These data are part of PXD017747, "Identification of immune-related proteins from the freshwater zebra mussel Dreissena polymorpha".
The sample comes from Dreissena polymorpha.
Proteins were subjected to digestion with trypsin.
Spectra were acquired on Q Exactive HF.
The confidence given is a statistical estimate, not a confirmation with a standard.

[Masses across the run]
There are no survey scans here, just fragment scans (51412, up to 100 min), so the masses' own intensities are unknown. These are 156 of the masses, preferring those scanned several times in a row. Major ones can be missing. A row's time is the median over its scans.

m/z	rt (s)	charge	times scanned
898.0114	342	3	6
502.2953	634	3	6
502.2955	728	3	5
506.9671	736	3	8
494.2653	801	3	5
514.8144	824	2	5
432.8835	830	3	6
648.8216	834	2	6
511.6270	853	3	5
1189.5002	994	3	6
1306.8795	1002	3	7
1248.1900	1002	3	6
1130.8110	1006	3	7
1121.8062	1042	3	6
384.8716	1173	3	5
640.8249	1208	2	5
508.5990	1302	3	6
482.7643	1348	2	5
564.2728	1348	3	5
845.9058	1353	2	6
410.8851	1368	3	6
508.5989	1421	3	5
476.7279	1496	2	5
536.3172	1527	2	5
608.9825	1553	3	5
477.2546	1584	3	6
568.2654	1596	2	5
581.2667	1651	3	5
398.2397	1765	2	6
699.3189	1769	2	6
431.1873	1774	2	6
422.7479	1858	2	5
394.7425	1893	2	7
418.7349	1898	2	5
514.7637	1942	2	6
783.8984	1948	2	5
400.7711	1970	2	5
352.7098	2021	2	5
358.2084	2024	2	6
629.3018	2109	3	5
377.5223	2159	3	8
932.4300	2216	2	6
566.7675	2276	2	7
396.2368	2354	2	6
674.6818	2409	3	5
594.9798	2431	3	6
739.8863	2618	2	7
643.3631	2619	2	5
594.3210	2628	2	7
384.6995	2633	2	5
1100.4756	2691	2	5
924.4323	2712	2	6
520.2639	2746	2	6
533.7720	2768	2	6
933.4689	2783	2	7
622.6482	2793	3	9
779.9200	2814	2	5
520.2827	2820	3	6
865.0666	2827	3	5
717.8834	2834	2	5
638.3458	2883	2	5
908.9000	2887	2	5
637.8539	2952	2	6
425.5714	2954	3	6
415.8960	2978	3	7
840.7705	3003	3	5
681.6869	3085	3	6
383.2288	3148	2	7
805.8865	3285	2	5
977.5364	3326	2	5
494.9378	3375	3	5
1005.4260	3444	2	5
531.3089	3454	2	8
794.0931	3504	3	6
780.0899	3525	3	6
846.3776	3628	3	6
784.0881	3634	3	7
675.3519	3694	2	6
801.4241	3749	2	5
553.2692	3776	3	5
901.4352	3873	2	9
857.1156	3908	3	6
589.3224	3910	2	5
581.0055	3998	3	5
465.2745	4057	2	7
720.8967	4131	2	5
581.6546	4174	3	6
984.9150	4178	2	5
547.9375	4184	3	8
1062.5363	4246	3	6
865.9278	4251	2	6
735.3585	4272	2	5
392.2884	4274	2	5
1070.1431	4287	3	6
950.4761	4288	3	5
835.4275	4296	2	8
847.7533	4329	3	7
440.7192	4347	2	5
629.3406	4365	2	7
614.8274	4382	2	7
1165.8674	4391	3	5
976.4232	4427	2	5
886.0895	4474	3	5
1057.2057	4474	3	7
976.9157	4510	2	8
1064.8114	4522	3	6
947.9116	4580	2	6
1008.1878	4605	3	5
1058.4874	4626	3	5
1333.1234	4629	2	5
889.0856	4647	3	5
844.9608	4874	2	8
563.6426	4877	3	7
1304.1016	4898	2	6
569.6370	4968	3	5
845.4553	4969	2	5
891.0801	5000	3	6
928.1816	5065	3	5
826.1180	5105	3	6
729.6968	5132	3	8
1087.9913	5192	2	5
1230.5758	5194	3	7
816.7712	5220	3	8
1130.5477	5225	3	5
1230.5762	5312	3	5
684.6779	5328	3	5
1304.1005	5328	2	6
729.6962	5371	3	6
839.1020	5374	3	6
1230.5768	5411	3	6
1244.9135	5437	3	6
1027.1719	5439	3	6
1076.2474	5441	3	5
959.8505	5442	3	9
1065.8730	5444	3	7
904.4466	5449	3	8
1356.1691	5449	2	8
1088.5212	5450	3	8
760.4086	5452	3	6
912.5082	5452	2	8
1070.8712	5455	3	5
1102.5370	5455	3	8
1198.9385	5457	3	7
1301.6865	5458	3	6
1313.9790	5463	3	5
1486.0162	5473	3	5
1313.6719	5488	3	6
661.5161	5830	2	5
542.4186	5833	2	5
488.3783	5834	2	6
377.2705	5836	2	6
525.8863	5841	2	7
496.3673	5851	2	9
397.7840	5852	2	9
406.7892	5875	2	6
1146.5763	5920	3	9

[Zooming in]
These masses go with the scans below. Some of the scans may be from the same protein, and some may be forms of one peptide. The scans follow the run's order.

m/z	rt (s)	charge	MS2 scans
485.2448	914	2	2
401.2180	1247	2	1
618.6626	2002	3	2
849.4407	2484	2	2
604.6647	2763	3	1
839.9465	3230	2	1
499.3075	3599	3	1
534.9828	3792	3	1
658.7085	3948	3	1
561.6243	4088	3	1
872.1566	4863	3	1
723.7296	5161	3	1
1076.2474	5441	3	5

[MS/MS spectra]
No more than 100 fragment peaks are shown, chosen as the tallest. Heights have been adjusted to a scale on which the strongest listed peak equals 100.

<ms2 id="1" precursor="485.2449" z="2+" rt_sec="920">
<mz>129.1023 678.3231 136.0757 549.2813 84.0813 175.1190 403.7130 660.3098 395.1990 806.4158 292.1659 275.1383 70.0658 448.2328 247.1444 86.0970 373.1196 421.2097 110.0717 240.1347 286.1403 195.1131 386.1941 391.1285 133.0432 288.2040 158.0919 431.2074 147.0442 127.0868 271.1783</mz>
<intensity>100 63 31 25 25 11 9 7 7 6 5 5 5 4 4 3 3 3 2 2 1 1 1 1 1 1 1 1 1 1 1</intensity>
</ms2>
Identified fragments: 175.12 -> y1 +R, 288.20 -> y2 +L, 448.23 -> y3 +C(+57.02), 549.28 -> y4 +T, 678.32 -> y5 +E, 806.42 -> y6 +K, 403.71 -> y6 2+, 292.17 -> b2 +YK, 421.21 -> b3 +E, 158.09 -> y1-NH3, 271.18 -> y2-NH3, 431.21 -> y3-NH3, 660.31 -> y5-H2O, 395.20 -> y6-NH3 2+, 275.14 -> b2-NH3, 373.12 -> ETC(+57.02)-H2O internal, 391.13 -> ETC(+57.02) internal, 84.08 -> immonium K-NH3, 86.10 -> immonium L/I, 133.04 -> immonium C(cam), 136.08 -> immonium Y
Rank 1: YKETC(+57.02)LR
Conf.: 0.99

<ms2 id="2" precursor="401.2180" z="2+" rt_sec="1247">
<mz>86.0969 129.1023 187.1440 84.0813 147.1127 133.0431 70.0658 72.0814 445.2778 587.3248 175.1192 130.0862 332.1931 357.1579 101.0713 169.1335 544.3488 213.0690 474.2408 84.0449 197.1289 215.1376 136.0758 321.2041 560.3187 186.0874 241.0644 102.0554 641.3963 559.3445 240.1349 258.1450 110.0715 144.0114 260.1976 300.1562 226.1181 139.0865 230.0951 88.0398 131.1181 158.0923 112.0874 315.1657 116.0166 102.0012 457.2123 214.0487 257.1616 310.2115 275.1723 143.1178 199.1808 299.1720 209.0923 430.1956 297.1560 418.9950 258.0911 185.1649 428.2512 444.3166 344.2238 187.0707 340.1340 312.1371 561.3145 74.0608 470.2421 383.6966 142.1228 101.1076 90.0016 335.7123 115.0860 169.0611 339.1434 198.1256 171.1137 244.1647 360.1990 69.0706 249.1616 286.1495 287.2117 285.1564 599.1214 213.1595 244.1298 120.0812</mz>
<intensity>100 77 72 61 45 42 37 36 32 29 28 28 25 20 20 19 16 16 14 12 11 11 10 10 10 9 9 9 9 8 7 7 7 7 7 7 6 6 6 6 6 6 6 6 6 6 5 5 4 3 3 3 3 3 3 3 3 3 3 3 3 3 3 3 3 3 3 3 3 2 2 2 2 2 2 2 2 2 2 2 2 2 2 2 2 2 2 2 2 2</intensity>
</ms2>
Identified fragments: 147.11 -> y1 +K, 275.17 -> y2 +Q, 332.19 -> y3 +G, 445.28 -> y4 +L, 544.35 -> y5 +V, 641.40 -> y6 +P, 321.20 -> y6 2+, 258.09 -> b2 +C(+57.02)P, 357.16 -> b3 +V, 470.24 -> b4 +L, 129.10 -> y1-H2O, 130.09 -> y1-NH3, 257.16 -> y2-H2O, 258.15 -> y2-NH3, 315.17 -> y3-NH3, 428.25 -> y4-NH3, 339.14 -> b3-H2O, 133.04 -> a1, 230.10 -> a2, 143.12 -> LG-CO internal, 158.09 -> GQ-CO internal, 169.13 -> PV-CO internal, 171.11 -> LG internal, 185.16 -> VL-CO internal, 186.09 -> GQ internal, 197.13 -> PV internal, 213.16 -> VL internal, 299.17 -> LGQ internal, 310.21 -> PVL internal, 70.07 -> immonium P, 72.08 -> immonium V, 84.04 -> immonium Q-NH3, 84.08 -> immonium K-NH3, 86.10 -> immonium L/I, 101.07 -> immonium Q, 101.11 -> immonium K
Rank 1: C(+57.02)PVLGQK
Conf.: 0.99

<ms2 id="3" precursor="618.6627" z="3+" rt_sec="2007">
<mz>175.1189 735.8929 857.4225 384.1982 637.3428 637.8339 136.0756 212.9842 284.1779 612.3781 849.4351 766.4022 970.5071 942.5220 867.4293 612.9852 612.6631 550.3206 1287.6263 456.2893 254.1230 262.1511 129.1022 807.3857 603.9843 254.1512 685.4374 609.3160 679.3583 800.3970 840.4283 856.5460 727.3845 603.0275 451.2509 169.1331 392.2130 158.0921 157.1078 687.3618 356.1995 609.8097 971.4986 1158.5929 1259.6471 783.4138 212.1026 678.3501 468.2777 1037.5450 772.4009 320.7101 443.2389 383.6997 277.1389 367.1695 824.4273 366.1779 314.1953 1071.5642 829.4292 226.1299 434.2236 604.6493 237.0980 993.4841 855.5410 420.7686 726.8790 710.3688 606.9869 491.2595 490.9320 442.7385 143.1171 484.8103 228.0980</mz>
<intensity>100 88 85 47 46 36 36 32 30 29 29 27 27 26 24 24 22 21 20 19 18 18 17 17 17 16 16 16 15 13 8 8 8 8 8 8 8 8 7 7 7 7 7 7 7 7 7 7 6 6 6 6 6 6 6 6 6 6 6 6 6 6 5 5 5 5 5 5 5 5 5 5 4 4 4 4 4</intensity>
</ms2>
Identified fragments: 175.12 -> y1 +R, 468.28 -> y3 +HR, 284.18 -> y4 2+ +V, 783.41 -> y6 +SE, 392.21 -> y6 2+, 442.74 -> y7 2+ +T, 609.32 -> y10 2+ +YGL, 637.83 -> y11 2+ +G, 687.36 -> y12 2+ +V, 735.89 -> y13 2+ +P, 490.93 -> y13 3+, 228.10 -> b2 +(+42.01)-AN, 384.20 -> b3 +R, 637.34 -> b6 +PVG, 800.40 -> b7 +Y, 857.42 -> b8 +G, 970.51 -> b9 +L, 1071.56 -> b10 +T, 1158.59 -> b11 +S, 1287.63 -> b12 +E, 840.43 -> b15 2+ +VHR, 157.11 -> y1-H2O, 158.09 -> y1-NH3, 314.20 -> y2-NH3, 451.25 -> y3-NH3, 226.13 -> y3-NH3 2+, 550.32 -> y4-NH3, 679.36 -> y5-NH3, 766.40 -> y6-NH3, 383.70 -> y6-NH3 2+, 867.43 -> y7-NH3, 434.22 -> y7-NH3 2+, 1037.55 -> y9-NH3, 678.35 -> y12-H2O 2+, 726.88 -> y13-H2O 2+, 727.38 -> y13-NH3 2+, 367.17 -> b3-NH3, 356.20 -> a3, 829.43 -> a8, 612.66 -> parent-H2O 3+, 612.99 -> parent-NH3 3+, 254.15 -> PVG internal, 366.18 -> EVH internal, 136.08 -> immonium Y
Rank 1: (+42.01)-ANRPVGYGLTSEVHRR
Conf.: 0.99

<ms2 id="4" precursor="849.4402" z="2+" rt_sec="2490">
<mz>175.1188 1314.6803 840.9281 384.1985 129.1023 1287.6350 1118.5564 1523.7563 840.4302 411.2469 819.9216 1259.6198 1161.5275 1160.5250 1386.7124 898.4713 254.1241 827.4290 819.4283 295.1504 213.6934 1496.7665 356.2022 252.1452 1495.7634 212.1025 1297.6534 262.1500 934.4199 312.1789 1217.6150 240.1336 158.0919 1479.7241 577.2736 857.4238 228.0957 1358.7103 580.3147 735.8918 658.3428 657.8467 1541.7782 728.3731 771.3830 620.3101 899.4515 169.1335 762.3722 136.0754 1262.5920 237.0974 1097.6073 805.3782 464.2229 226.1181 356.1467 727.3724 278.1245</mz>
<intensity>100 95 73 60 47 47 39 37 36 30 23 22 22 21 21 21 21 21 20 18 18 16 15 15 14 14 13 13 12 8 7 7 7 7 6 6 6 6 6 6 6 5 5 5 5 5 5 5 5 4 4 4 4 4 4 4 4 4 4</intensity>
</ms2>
Compared with scan 3, the neutral mass is about 156.10 Da lighter. The peaks in common include scan 3's b2, b3, b8, b12 and y1. Shifted by that mass, divided by the ion's charge: scan 3's b15 2+ to 762.37 (b14 2+ here), y3 to 312.18 (y2 here), y13 2+ to 657.85 (y12 2+ here).
Identified fragments: 175.12 -> y1 +R, 312.18 -> y2 +H, 411.25 -> y3 +V, 728.37 -> y6 +TSE, 898.47 -> y8 +GL, 1118.56 -> y10 +GY, 1217.62 -> y11 +V, 1314.68 -> y12 +P, 657.85 -> y12 2+, 735.89 -> y13 2+ +R, 228.10 -> b2 +(+42.01)-AN, 384.20 -> b3 +R, 580.31 -> b5 +PV, 857.42 -> b8 +GYG, 1287.64 -> b12, 1386.71 -> b13 +V, 1523.76 -> b14 +H, 762.37 -> b14 2+, 158.09 -> y1-NH3, 295.15 -> y2-NH3, 1297.65 -> y12-NH3, 727.37 -> y13-NH3 2+, 464.22 -> b4-NH3, 620.31 -> b6-NH3, 356.20 -> a3, 1358.71 -> a13, 1495.76 -> a14, 840.43 -> parent-H2O 2+, 840.93 -> parent-NH3 2+, 136.08 -> immonium Y, 658.34 -> y12 2+ iso1, 1496.77 -> a14 iso1
Rank 1: (+42.01)-ANRPVGYGLTSEVHR
Conf.: 0.99

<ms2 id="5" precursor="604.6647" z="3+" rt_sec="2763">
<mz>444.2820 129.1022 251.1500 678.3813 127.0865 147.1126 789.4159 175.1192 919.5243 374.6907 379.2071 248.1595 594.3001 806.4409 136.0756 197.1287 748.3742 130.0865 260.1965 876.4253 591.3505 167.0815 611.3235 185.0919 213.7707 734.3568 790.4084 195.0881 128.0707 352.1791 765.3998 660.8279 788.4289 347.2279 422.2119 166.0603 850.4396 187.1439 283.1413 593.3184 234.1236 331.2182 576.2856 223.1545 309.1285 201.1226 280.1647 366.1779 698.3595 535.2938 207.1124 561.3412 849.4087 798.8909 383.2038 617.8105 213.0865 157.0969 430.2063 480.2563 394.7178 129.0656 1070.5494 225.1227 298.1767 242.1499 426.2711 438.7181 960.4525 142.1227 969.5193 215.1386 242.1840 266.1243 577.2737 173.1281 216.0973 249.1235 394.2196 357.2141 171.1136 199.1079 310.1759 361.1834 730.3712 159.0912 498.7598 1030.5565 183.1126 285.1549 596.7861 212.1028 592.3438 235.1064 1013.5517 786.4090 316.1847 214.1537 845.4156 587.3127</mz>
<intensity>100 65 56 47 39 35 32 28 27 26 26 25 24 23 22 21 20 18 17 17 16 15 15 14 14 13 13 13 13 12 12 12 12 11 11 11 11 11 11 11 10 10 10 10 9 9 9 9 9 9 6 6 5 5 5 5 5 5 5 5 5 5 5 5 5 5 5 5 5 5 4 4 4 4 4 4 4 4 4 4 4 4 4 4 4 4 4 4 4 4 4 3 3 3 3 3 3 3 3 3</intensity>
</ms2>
Identified fragments: none made
Rank 1: not identified

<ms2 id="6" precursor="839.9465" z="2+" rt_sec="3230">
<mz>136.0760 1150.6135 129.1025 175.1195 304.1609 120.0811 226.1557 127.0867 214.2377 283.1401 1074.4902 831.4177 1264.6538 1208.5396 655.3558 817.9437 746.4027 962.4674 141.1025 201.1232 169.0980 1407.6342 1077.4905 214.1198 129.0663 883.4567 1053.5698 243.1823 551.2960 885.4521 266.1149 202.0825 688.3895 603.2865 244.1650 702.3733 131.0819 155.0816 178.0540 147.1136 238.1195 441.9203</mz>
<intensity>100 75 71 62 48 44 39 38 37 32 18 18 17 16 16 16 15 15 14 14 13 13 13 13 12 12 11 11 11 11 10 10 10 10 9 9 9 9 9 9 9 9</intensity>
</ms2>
Identified fragments: 175.12 -> y1 +R, 304.16 -> y2 +E, 655.36 -> y5 +THL, 883.46 -> y7 +ID, 1053.57 -> y9 +GI, 1150.61 -> y10 +P, 1264.65 -> y11 +N, 214.12 -> b2 +VN, 283.14 -> b3-H2O
Rank 1: VNSINPGIIDTHLER isolated at M+1
Conf.: 0.90

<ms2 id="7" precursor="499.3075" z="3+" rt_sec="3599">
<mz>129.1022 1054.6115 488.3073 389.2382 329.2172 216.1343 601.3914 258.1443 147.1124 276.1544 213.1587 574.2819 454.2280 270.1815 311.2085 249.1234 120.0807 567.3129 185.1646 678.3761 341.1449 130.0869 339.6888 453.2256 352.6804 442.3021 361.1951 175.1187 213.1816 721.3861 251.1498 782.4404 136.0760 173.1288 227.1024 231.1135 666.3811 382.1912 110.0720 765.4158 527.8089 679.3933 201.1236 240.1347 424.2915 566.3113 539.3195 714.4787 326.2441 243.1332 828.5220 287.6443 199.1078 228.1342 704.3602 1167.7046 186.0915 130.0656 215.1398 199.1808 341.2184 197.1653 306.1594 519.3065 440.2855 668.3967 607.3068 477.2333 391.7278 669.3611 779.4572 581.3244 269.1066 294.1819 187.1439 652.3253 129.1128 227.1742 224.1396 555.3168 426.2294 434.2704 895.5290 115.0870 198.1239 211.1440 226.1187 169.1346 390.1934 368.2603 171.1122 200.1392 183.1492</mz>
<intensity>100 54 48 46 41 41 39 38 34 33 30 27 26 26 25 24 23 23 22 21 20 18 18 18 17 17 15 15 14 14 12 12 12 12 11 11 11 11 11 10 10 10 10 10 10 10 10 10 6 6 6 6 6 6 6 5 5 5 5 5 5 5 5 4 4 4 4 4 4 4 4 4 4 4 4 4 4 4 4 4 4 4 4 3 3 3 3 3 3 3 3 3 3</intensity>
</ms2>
Identified fragments: 147.11 -> y1 +K, 276.15 -> y2 +E, 389.24 -> y3 +L, 488.31 -> y4 +V, 601.39 -> y5 +I, 714.48 -> y6 +L, 828.52 -> y7 +N, 1054.61 -> y9 +PE, 527.81 -> y9 2+, 1167.70 -> y10 +L, 201.12 -> b2 +IS, 329.22 -> b3 +K, 442.30 -> b4 +L, 270.18 -> b5 2+ +P, 668.40 -> b6 +E, 782.44 -> b7 +N, 391.73 -> b7 2+, 895.53 -> b8 +L, 129.10 -> y1-H2O, 130.09 -> y1-NH3, 258.14 -> y2-H2O, 130.07 -> y2-NH3 2+, 311.21 -> b3-H2O, 424.29 -> b4-H2O, 765.42 -> b7-NH3, 173.13 -> a2, 183.15 -> LP-CO internal, 185.16 -> IV-CO internal, 198.12 -> SK-H2O internal, 199.11 -> PE-CO internal, 199.18 -> LI-CO internal, 200.14 -> NL-CO internal, 211.14 -> LP internal, 213.16 -> IV internal, 215.14 -> LE-CO internal, 216.13 -> SK internal, 227.10 -> PE internal, 227.17 -> LI internal, 228.13 -> NL internal, 243.13 -> LE internal, 326.24 -> LIV internal, 341.14 -> PEN internal, 341.22 -> NLI internal, 440.29 -> NLIV internal, 454.23 -> LPEN internal, 567.31 -> PENLI internal, 666.38 -> PENLIV internal
Rank 1: ISKLPENLIVLEK
Conf.: 0.99

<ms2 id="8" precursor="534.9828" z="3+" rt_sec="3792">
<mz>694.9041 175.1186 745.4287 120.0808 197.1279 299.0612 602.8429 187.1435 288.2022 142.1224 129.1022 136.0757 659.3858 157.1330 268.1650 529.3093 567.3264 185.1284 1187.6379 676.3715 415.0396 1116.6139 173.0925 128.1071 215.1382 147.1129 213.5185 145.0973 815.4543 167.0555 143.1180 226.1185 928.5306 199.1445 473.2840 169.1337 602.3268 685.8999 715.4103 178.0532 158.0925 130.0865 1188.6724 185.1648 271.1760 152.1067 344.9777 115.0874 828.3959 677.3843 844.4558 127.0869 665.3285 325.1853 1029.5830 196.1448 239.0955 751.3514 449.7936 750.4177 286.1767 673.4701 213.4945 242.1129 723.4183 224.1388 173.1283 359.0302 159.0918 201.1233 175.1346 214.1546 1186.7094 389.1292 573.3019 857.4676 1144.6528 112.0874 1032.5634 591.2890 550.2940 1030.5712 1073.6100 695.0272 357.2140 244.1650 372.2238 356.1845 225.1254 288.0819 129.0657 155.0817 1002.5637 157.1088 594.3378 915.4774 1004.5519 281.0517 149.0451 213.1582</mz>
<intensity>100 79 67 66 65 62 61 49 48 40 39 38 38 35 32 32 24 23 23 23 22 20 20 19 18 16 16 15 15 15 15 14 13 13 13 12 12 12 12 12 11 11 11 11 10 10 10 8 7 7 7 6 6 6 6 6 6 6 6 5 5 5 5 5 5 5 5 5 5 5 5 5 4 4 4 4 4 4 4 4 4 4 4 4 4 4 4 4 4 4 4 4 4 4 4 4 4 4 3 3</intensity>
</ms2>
Identified fragments: 175.12 -> y1 +R, 288.20 -> y2 +L, 529.31 -> y5 +PGS, 676.37 -> y6 +F, 473.28 -> y8 2+ +IR, 567.33 -> y10 2+ +ST, 602.84 -> y11 2+ +A, 659.39 -> y12 2+ +I, 694.90 -> y13 2+ +A, 745.43 -> y14 2+ +T, 215.14 -> b2 +IT, 286.18 -> b3 +A, 157.11 -> y1-H2O, 158.09 -> y1-NH3, 271.18 -> y2-NH3, 815.45 -> y7-NH3, 928.53 -> y8-NH3, 1029.58 -> y9-NH3, 1116.61 -> y10-NH3, 685.90 -> y13-H2O 2+, 197.13 -> b2-H2O, 268.17 -> b3-H2O, 187.14 -> a2, 127.09 -> PG-CO internal, 145.10 -> TA-CO internal, 155.08 -> PG internal, 157.13 -> AI-CO internal, 173.09 -> TA internal, 173.13 -> SL-CO internal, 185.13 -> AI internal, 201.12 -> SL internal, 242.11 -> PGS internal, 357.21 -> TAIA internal, 112.09 -> immonium R-NH3, 120.08 -> immonium F
Rank 1: ITAIASTIRFPGSLR
Conf.: 0.99

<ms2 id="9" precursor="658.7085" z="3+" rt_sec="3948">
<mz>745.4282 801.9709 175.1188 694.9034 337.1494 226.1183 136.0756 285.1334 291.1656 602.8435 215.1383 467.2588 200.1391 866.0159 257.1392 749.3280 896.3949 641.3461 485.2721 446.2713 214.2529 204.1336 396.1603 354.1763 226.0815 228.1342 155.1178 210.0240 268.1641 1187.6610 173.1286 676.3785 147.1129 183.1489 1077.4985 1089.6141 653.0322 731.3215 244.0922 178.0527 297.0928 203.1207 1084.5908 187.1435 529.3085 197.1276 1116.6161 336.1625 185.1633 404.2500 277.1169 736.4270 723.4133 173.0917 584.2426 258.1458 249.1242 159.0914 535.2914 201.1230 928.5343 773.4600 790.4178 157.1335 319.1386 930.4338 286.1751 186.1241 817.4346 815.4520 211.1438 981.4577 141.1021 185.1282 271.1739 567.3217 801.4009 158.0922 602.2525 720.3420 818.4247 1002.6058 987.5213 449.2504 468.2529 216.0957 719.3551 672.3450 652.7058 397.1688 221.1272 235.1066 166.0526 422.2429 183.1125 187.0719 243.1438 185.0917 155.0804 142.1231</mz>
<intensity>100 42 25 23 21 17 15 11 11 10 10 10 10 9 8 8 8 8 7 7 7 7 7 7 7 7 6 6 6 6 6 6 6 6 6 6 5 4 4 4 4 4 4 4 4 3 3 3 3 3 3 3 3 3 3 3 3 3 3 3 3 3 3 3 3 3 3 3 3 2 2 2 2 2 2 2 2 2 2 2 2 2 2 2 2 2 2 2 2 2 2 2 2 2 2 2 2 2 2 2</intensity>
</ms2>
Compared with scan 8, the neutral mass is about 371.18 Da heavier. Recurring here: that scan's y1, y5, y6, y10 2+, y11 2+, y13 2+ and y14 2+.
Identified fragments: 175.12 -> y1 +R, 529.31 -> y5, 676.38 -> y6 +F, 567.32 -> y10 2+, 602.84 -> y11 2+ +A, 694.90 -> y13 2+ +AI, 745.43 -> y14 2+ +T, 801.97 -> y15 2+ +I, 866.02 -> y16 2+ +K, 244.09 -> b2 +EN, 485.27 -> b4 +KI, 723.41 -> b13 2+, 158.09 -> y1-NH3, 271.17 -> y2-NH3, 815.45 -> y7-NH3, 928.53 -> y8-NH3, 1116.62 -> y10-NH3, 1187.66 -> y11-NH3, 736.43 -> y14-H2O 2+, 226.08 -> b2-H2O, 354.18 -> b3-H2O, 467.26 -> b4-H2O, 216.10 -> a2, 652.71 -> parent-H2O 3+, 653.03 -> parent-NH3 3+, 155.08 -> PG internal, 157.13 -> AI-CO internal, 173.09 -> TA internal, 173.13 -> SL-CO internal, 183.11 -> SL-H2O internal, 185.13 -> AI internal, 187.14 -> IT-CO internal, 197.13 -> IT-H2O internal, 201.12 -> SL internal, 215.14 -> IT internal, 243.14 -> NK internal, 258.15 -> GSL internal, 268.16 -> ITA-H2O internal, 286.18 -> ITA internal
Rank 1: ENKITAIASTIRFPGSLR
Conf.: 0.99

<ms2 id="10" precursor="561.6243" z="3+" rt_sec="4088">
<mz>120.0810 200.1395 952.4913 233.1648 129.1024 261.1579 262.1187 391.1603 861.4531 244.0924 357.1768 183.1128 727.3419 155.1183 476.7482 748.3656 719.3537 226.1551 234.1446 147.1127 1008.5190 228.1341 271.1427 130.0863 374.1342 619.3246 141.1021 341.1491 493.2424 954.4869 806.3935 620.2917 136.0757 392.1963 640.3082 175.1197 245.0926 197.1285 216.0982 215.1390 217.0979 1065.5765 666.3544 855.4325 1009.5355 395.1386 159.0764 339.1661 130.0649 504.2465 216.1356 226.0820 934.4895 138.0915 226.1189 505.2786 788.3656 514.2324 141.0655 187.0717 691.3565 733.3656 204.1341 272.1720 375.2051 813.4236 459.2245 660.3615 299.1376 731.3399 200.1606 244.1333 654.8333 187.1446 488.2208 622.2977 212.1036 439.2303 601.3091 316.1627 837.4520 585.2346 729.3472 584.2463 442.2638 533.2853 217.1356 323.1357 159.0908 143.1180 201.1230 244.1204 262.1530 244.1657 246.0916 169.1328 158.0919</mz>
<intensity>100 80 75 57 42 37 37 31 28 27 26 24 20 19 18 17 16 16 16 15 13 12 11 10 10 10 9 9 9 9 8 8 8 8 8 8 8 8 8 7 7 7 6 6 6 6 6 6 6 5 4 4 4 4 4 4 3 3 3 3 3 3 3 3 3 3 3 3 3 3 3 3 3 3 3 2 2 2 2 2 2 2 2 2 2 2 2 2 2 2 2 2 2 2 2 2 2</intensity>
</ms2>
Identified fragments: 147.11 -> y1 +K, 234.14 -> y2 +S, 493.24 -> y4 +C(+57.02)V, 640.31 -> y5 +F, 727.34 -> y6 +S, 855.43 -> y7 +K, 952.49 -> y8 +P, 476.75 -> y8 2+, 1065.58 -> y9 +I, 533.29 -> y9 2+, 654.83 -> y11 2+ +NE, 228.13 -> b2 +NL, 375.21 -> b3 +F, 129.10 -> y1-H2O, 130.09 -> y1-NH3, 216.14 -> y2-H2O, 622.30 -> y5-H2O, 200.14 -> a2, 339.17 -> NEI-H2O internal, 357.18 -> NEI internal, 391.16 -> FNE internal, 395.14 -> SFC(+57.02) internal, 504.25 -> LFNE internal, 719.35 -> PKSFC(+57.02)V internal, 120.08 -> immonium F
Rank 1: NLFNEIPKSFC(+57.02)VSK
Conf.: 0.99

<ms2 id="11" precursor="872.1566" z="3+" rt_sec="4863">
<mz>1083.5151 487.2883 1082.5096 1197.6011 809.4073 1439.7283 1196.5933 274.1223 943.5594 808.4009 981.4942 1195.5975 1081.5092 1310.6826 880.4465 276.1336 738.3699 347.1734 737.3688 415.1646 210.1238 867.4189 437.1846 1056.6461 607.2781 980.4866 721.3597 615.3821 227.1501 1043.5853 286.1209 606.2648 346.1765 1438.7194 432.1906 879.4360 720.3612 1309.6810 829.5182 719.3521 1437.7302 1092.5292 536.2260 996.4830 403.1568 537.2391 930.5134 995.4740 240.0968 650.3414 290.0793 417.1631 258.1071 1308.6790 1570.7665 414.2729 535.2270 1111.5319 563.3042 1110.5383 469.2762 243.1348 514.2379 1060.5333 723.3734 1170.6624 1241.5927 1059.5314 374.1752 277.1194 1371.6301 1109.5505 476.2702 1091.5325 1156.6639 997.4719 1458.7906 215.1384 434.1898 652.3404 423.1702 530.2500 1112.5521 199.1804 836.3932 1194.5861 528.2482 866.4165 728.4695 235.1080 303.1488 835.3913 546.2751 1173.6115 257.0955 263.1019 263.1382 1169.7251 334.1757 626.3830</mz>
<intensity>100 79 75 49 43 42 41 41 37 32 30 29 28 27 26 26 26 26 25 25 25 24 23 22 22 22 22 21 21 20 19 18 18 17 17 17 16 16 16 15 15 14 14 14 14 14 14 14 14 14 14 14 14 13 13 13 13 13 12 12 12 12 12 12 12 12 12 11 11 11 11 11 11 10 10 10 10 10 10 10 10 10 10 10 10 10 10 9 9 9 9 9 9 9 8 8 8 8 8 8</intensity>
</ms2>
Identified fragments: 487.29 -> y5, 615.38 -> y6 +K, 728.47 -> y7 +L, 829.52 -> y8 +T, 943.56 -> y9 +N, 1056.65 -> y10 +I, 1169.73 -> y11 +L, 1458.79 -> y13 +C(+57.02)E, 276.13 -> b2 +FQ, 347.17 -> b3 +A, 930.51 -> b9, 1043.59 -> b10 +L, 1156.66 -> b11 +L, 723.37 -> b13 2+ +C(+57.02)E, 469.28 -> y5-H2O, 650.34 -> b12-NH3 2+
Rank 1: FQAALKDGVLLC(+57.02)ELINTLKPGSVK
Conf.: 0.99

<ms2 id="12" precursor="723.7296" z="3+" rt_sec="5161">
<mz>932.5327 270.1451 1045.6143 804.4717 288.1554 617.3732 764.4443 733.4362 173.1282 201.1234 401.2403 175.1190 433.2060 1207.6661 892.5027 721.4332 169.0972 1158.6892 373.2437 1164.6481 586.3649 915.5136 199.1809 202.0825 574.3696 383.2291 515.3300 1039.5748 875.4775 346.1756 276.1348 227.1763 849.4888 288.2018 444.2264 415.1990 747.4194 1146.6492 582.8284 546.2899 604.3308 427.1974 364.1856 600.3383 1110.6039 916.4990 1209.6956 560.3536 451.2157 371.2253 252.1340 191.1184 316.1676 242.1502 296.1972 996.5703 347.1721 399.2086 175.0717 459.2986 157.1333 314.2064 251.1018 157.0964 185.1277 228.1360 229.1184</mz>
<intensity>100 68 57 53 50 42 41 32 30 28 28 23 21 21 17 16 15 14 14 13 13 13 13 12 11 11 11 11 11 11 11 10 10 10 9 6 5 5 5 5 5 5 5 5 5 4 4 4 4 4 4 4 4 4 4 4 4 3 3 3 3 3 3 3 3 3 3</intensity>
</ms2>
Identified fragments: 175.12 -> y1 +R, 288.20 -> y2 +L, 459.30 -> y3 +K(+43.01), 560.35 -> y4 +T, 617.37 -> y5 +G, 764.44 -> y6 +F, 892.50 -> y7 +Q, 1039.57 -> y8 +F, 1110.60 -> y9 +A, 1207.67 -> y10 +P, 604.33 -> y10 2+, 201.12 -> b2 +SL, 364.19 -> b3 +Y, 451.22 -> b4 +S, 600.34 -> y5-NH3, 747.42 -> y6-NH3, 875.48 -> y7-NH3, 346.18 -> b3-H2O, 433.21 -> b4-H2O, 546.29 -> b5-H2O, 173.13 -> a2, 296.20 -> SIL-H2O internal, 314.21 -> SIL internal, 316.17 -> PAF internal, 347.17 -> AFQ internal, 444.23 -> PAFQ internal
Rank 1: SLYSILGVEPAFQFGTK(+43.01)LR
Conf.: 0.90

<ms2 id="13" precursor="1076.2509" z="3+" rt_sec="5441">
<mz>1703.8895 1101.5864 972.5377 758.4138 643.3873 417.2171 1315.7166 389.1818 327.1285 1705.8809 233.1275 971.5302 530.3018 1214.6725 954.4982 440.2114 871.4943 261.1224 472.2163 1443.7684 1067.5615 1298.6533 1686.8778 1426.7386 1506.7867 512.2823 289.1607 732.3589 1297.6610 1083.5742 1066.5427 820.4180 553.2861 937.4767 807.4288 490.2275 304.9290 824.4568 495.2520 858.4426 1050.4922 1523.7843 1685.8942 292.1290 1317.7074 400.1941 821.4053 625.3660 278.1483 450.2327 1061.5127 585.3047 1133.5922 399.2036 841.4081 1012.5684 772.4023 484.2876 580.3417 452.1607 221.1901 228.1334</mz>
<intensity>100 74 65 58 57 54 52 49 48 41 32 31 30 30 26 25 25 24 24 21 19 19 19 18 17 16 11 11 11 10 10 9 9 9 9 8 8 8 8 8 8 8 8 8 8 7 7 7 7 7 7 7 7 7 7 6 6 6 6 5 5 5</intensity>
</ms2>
Identified fragments: 289.16 -> y2 +NR, 417.22 -> y3 +Q, 530.30 -> y4 +I, 643.39 -> y5 +L, 758.41 -> y6 +D, 871.49 -> y7 +L, 972.54 -> y8 +T, 1101.59 -> y9 +E, 1214.67 -> y10 +L, 1315.72 -> y11 +T, 1443.77 -> y12 +Q, 1703.89 -> y14 +PY, 399.20 -> b4, 512.28 -> b5 +L, 625.37 -> b6 +I, 824.46 -> b8 +QA, 971.53 -> b9 +F, 1297.66 -> b12 +PND, 400.19 -> y3-NH3, 1083.57 -> y9-H2O, 1426.74 -> y12-NH3, 1685.89 -> y14-H2O, 1686.88 -> y14-NH3, 495.25 -> b5-NH3, 807.43 -> b8-NH3, 954.50 -> b9-NH3, 1506.79 -> b14-NH3, 484.29 -> a5, 228.13 -> NL internal, 233.13 -> PY-CO internal, 261.12 -> PY internal, 292.13 -> YQ internal, 327.13 -> PND internal, 389.18 -> PYQ internal, 440.21 -> PNDL internal, 490.23 -> PYQT internal, 732.36 -> PYQTLE internal
Rank 1: LGNNLIQAFPNDLLPYQTLETLDLIQNR
Conf.: 0.90

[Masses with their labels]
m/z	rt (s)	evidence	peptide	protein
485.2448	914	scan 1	YKETC(+57.02)LR	Uncharacterized protein (A0A9D4RQR9)
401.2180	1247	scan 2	C(+57.02)PVLGQK	Uncharacterized protein (A0A9D4RQR9)
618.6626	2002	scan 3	(+42.01)-ANRPVGYGLTSEVHRR	Transgelin (A0A9D4H5V8)
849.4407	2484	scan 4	(+42.01)-ANRPVGYGLTSEVHR	Transgelin (A0A9D4H5V8)
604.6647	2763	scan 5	unknown	-
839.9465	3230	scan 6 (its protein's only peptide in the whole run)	VNSINPGIIDTHLER isolated at M+1	Uncharacterized protein (A0A9D4FAA5) (rests on one peptide)
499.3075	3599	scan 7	ISKLPENLIVLEK	Uncharacterized protein (A0A9D4RQR9)
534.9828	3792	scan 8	ITAIASTIRFPGSLR	Uncharacterized protein (A0A9D4RQR9)
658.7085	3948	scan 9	ENKITAIASTIRFPGSLR	Uncharacterized protein (A0A9D4RQR9)
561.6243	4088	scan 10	NLFNEIPKSFC(+57.02)VSK	Uncharacterized protein (A0A9D4RQR9)
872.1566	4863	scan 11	FQAALKDGVLLC(+57.02)ELINTLKPGSVK	Transgelin (A0A9D4H5V8)
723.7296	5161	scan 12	SLYSILGVEPAFQFGTK(+43.01)LR	Uncharacterized protein (A0A9D4RQR9)
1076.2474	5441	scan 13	LGNNLIQAFPNDLLPYQTLETLDLIQNR	Uncharacterized protein (A0A9D4RQR9)

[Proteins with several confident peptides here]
- Scans 1, 2, 7, 8, 9, 10, 12 and 13: 8 peptides of Uncharacterized protein (DPMN_001921, A0A9D4RQR9). These scans cover residues 38-44, 60-107, 115-132, 161-174 and 223-241 of its 309 residues.
- Scans 3, 4 and 11: 3 peptides of Transgelin (DPMN_103316, A0A9D4H5V8). These scans cover residues 2-17 and 57-80 of its 202 residues.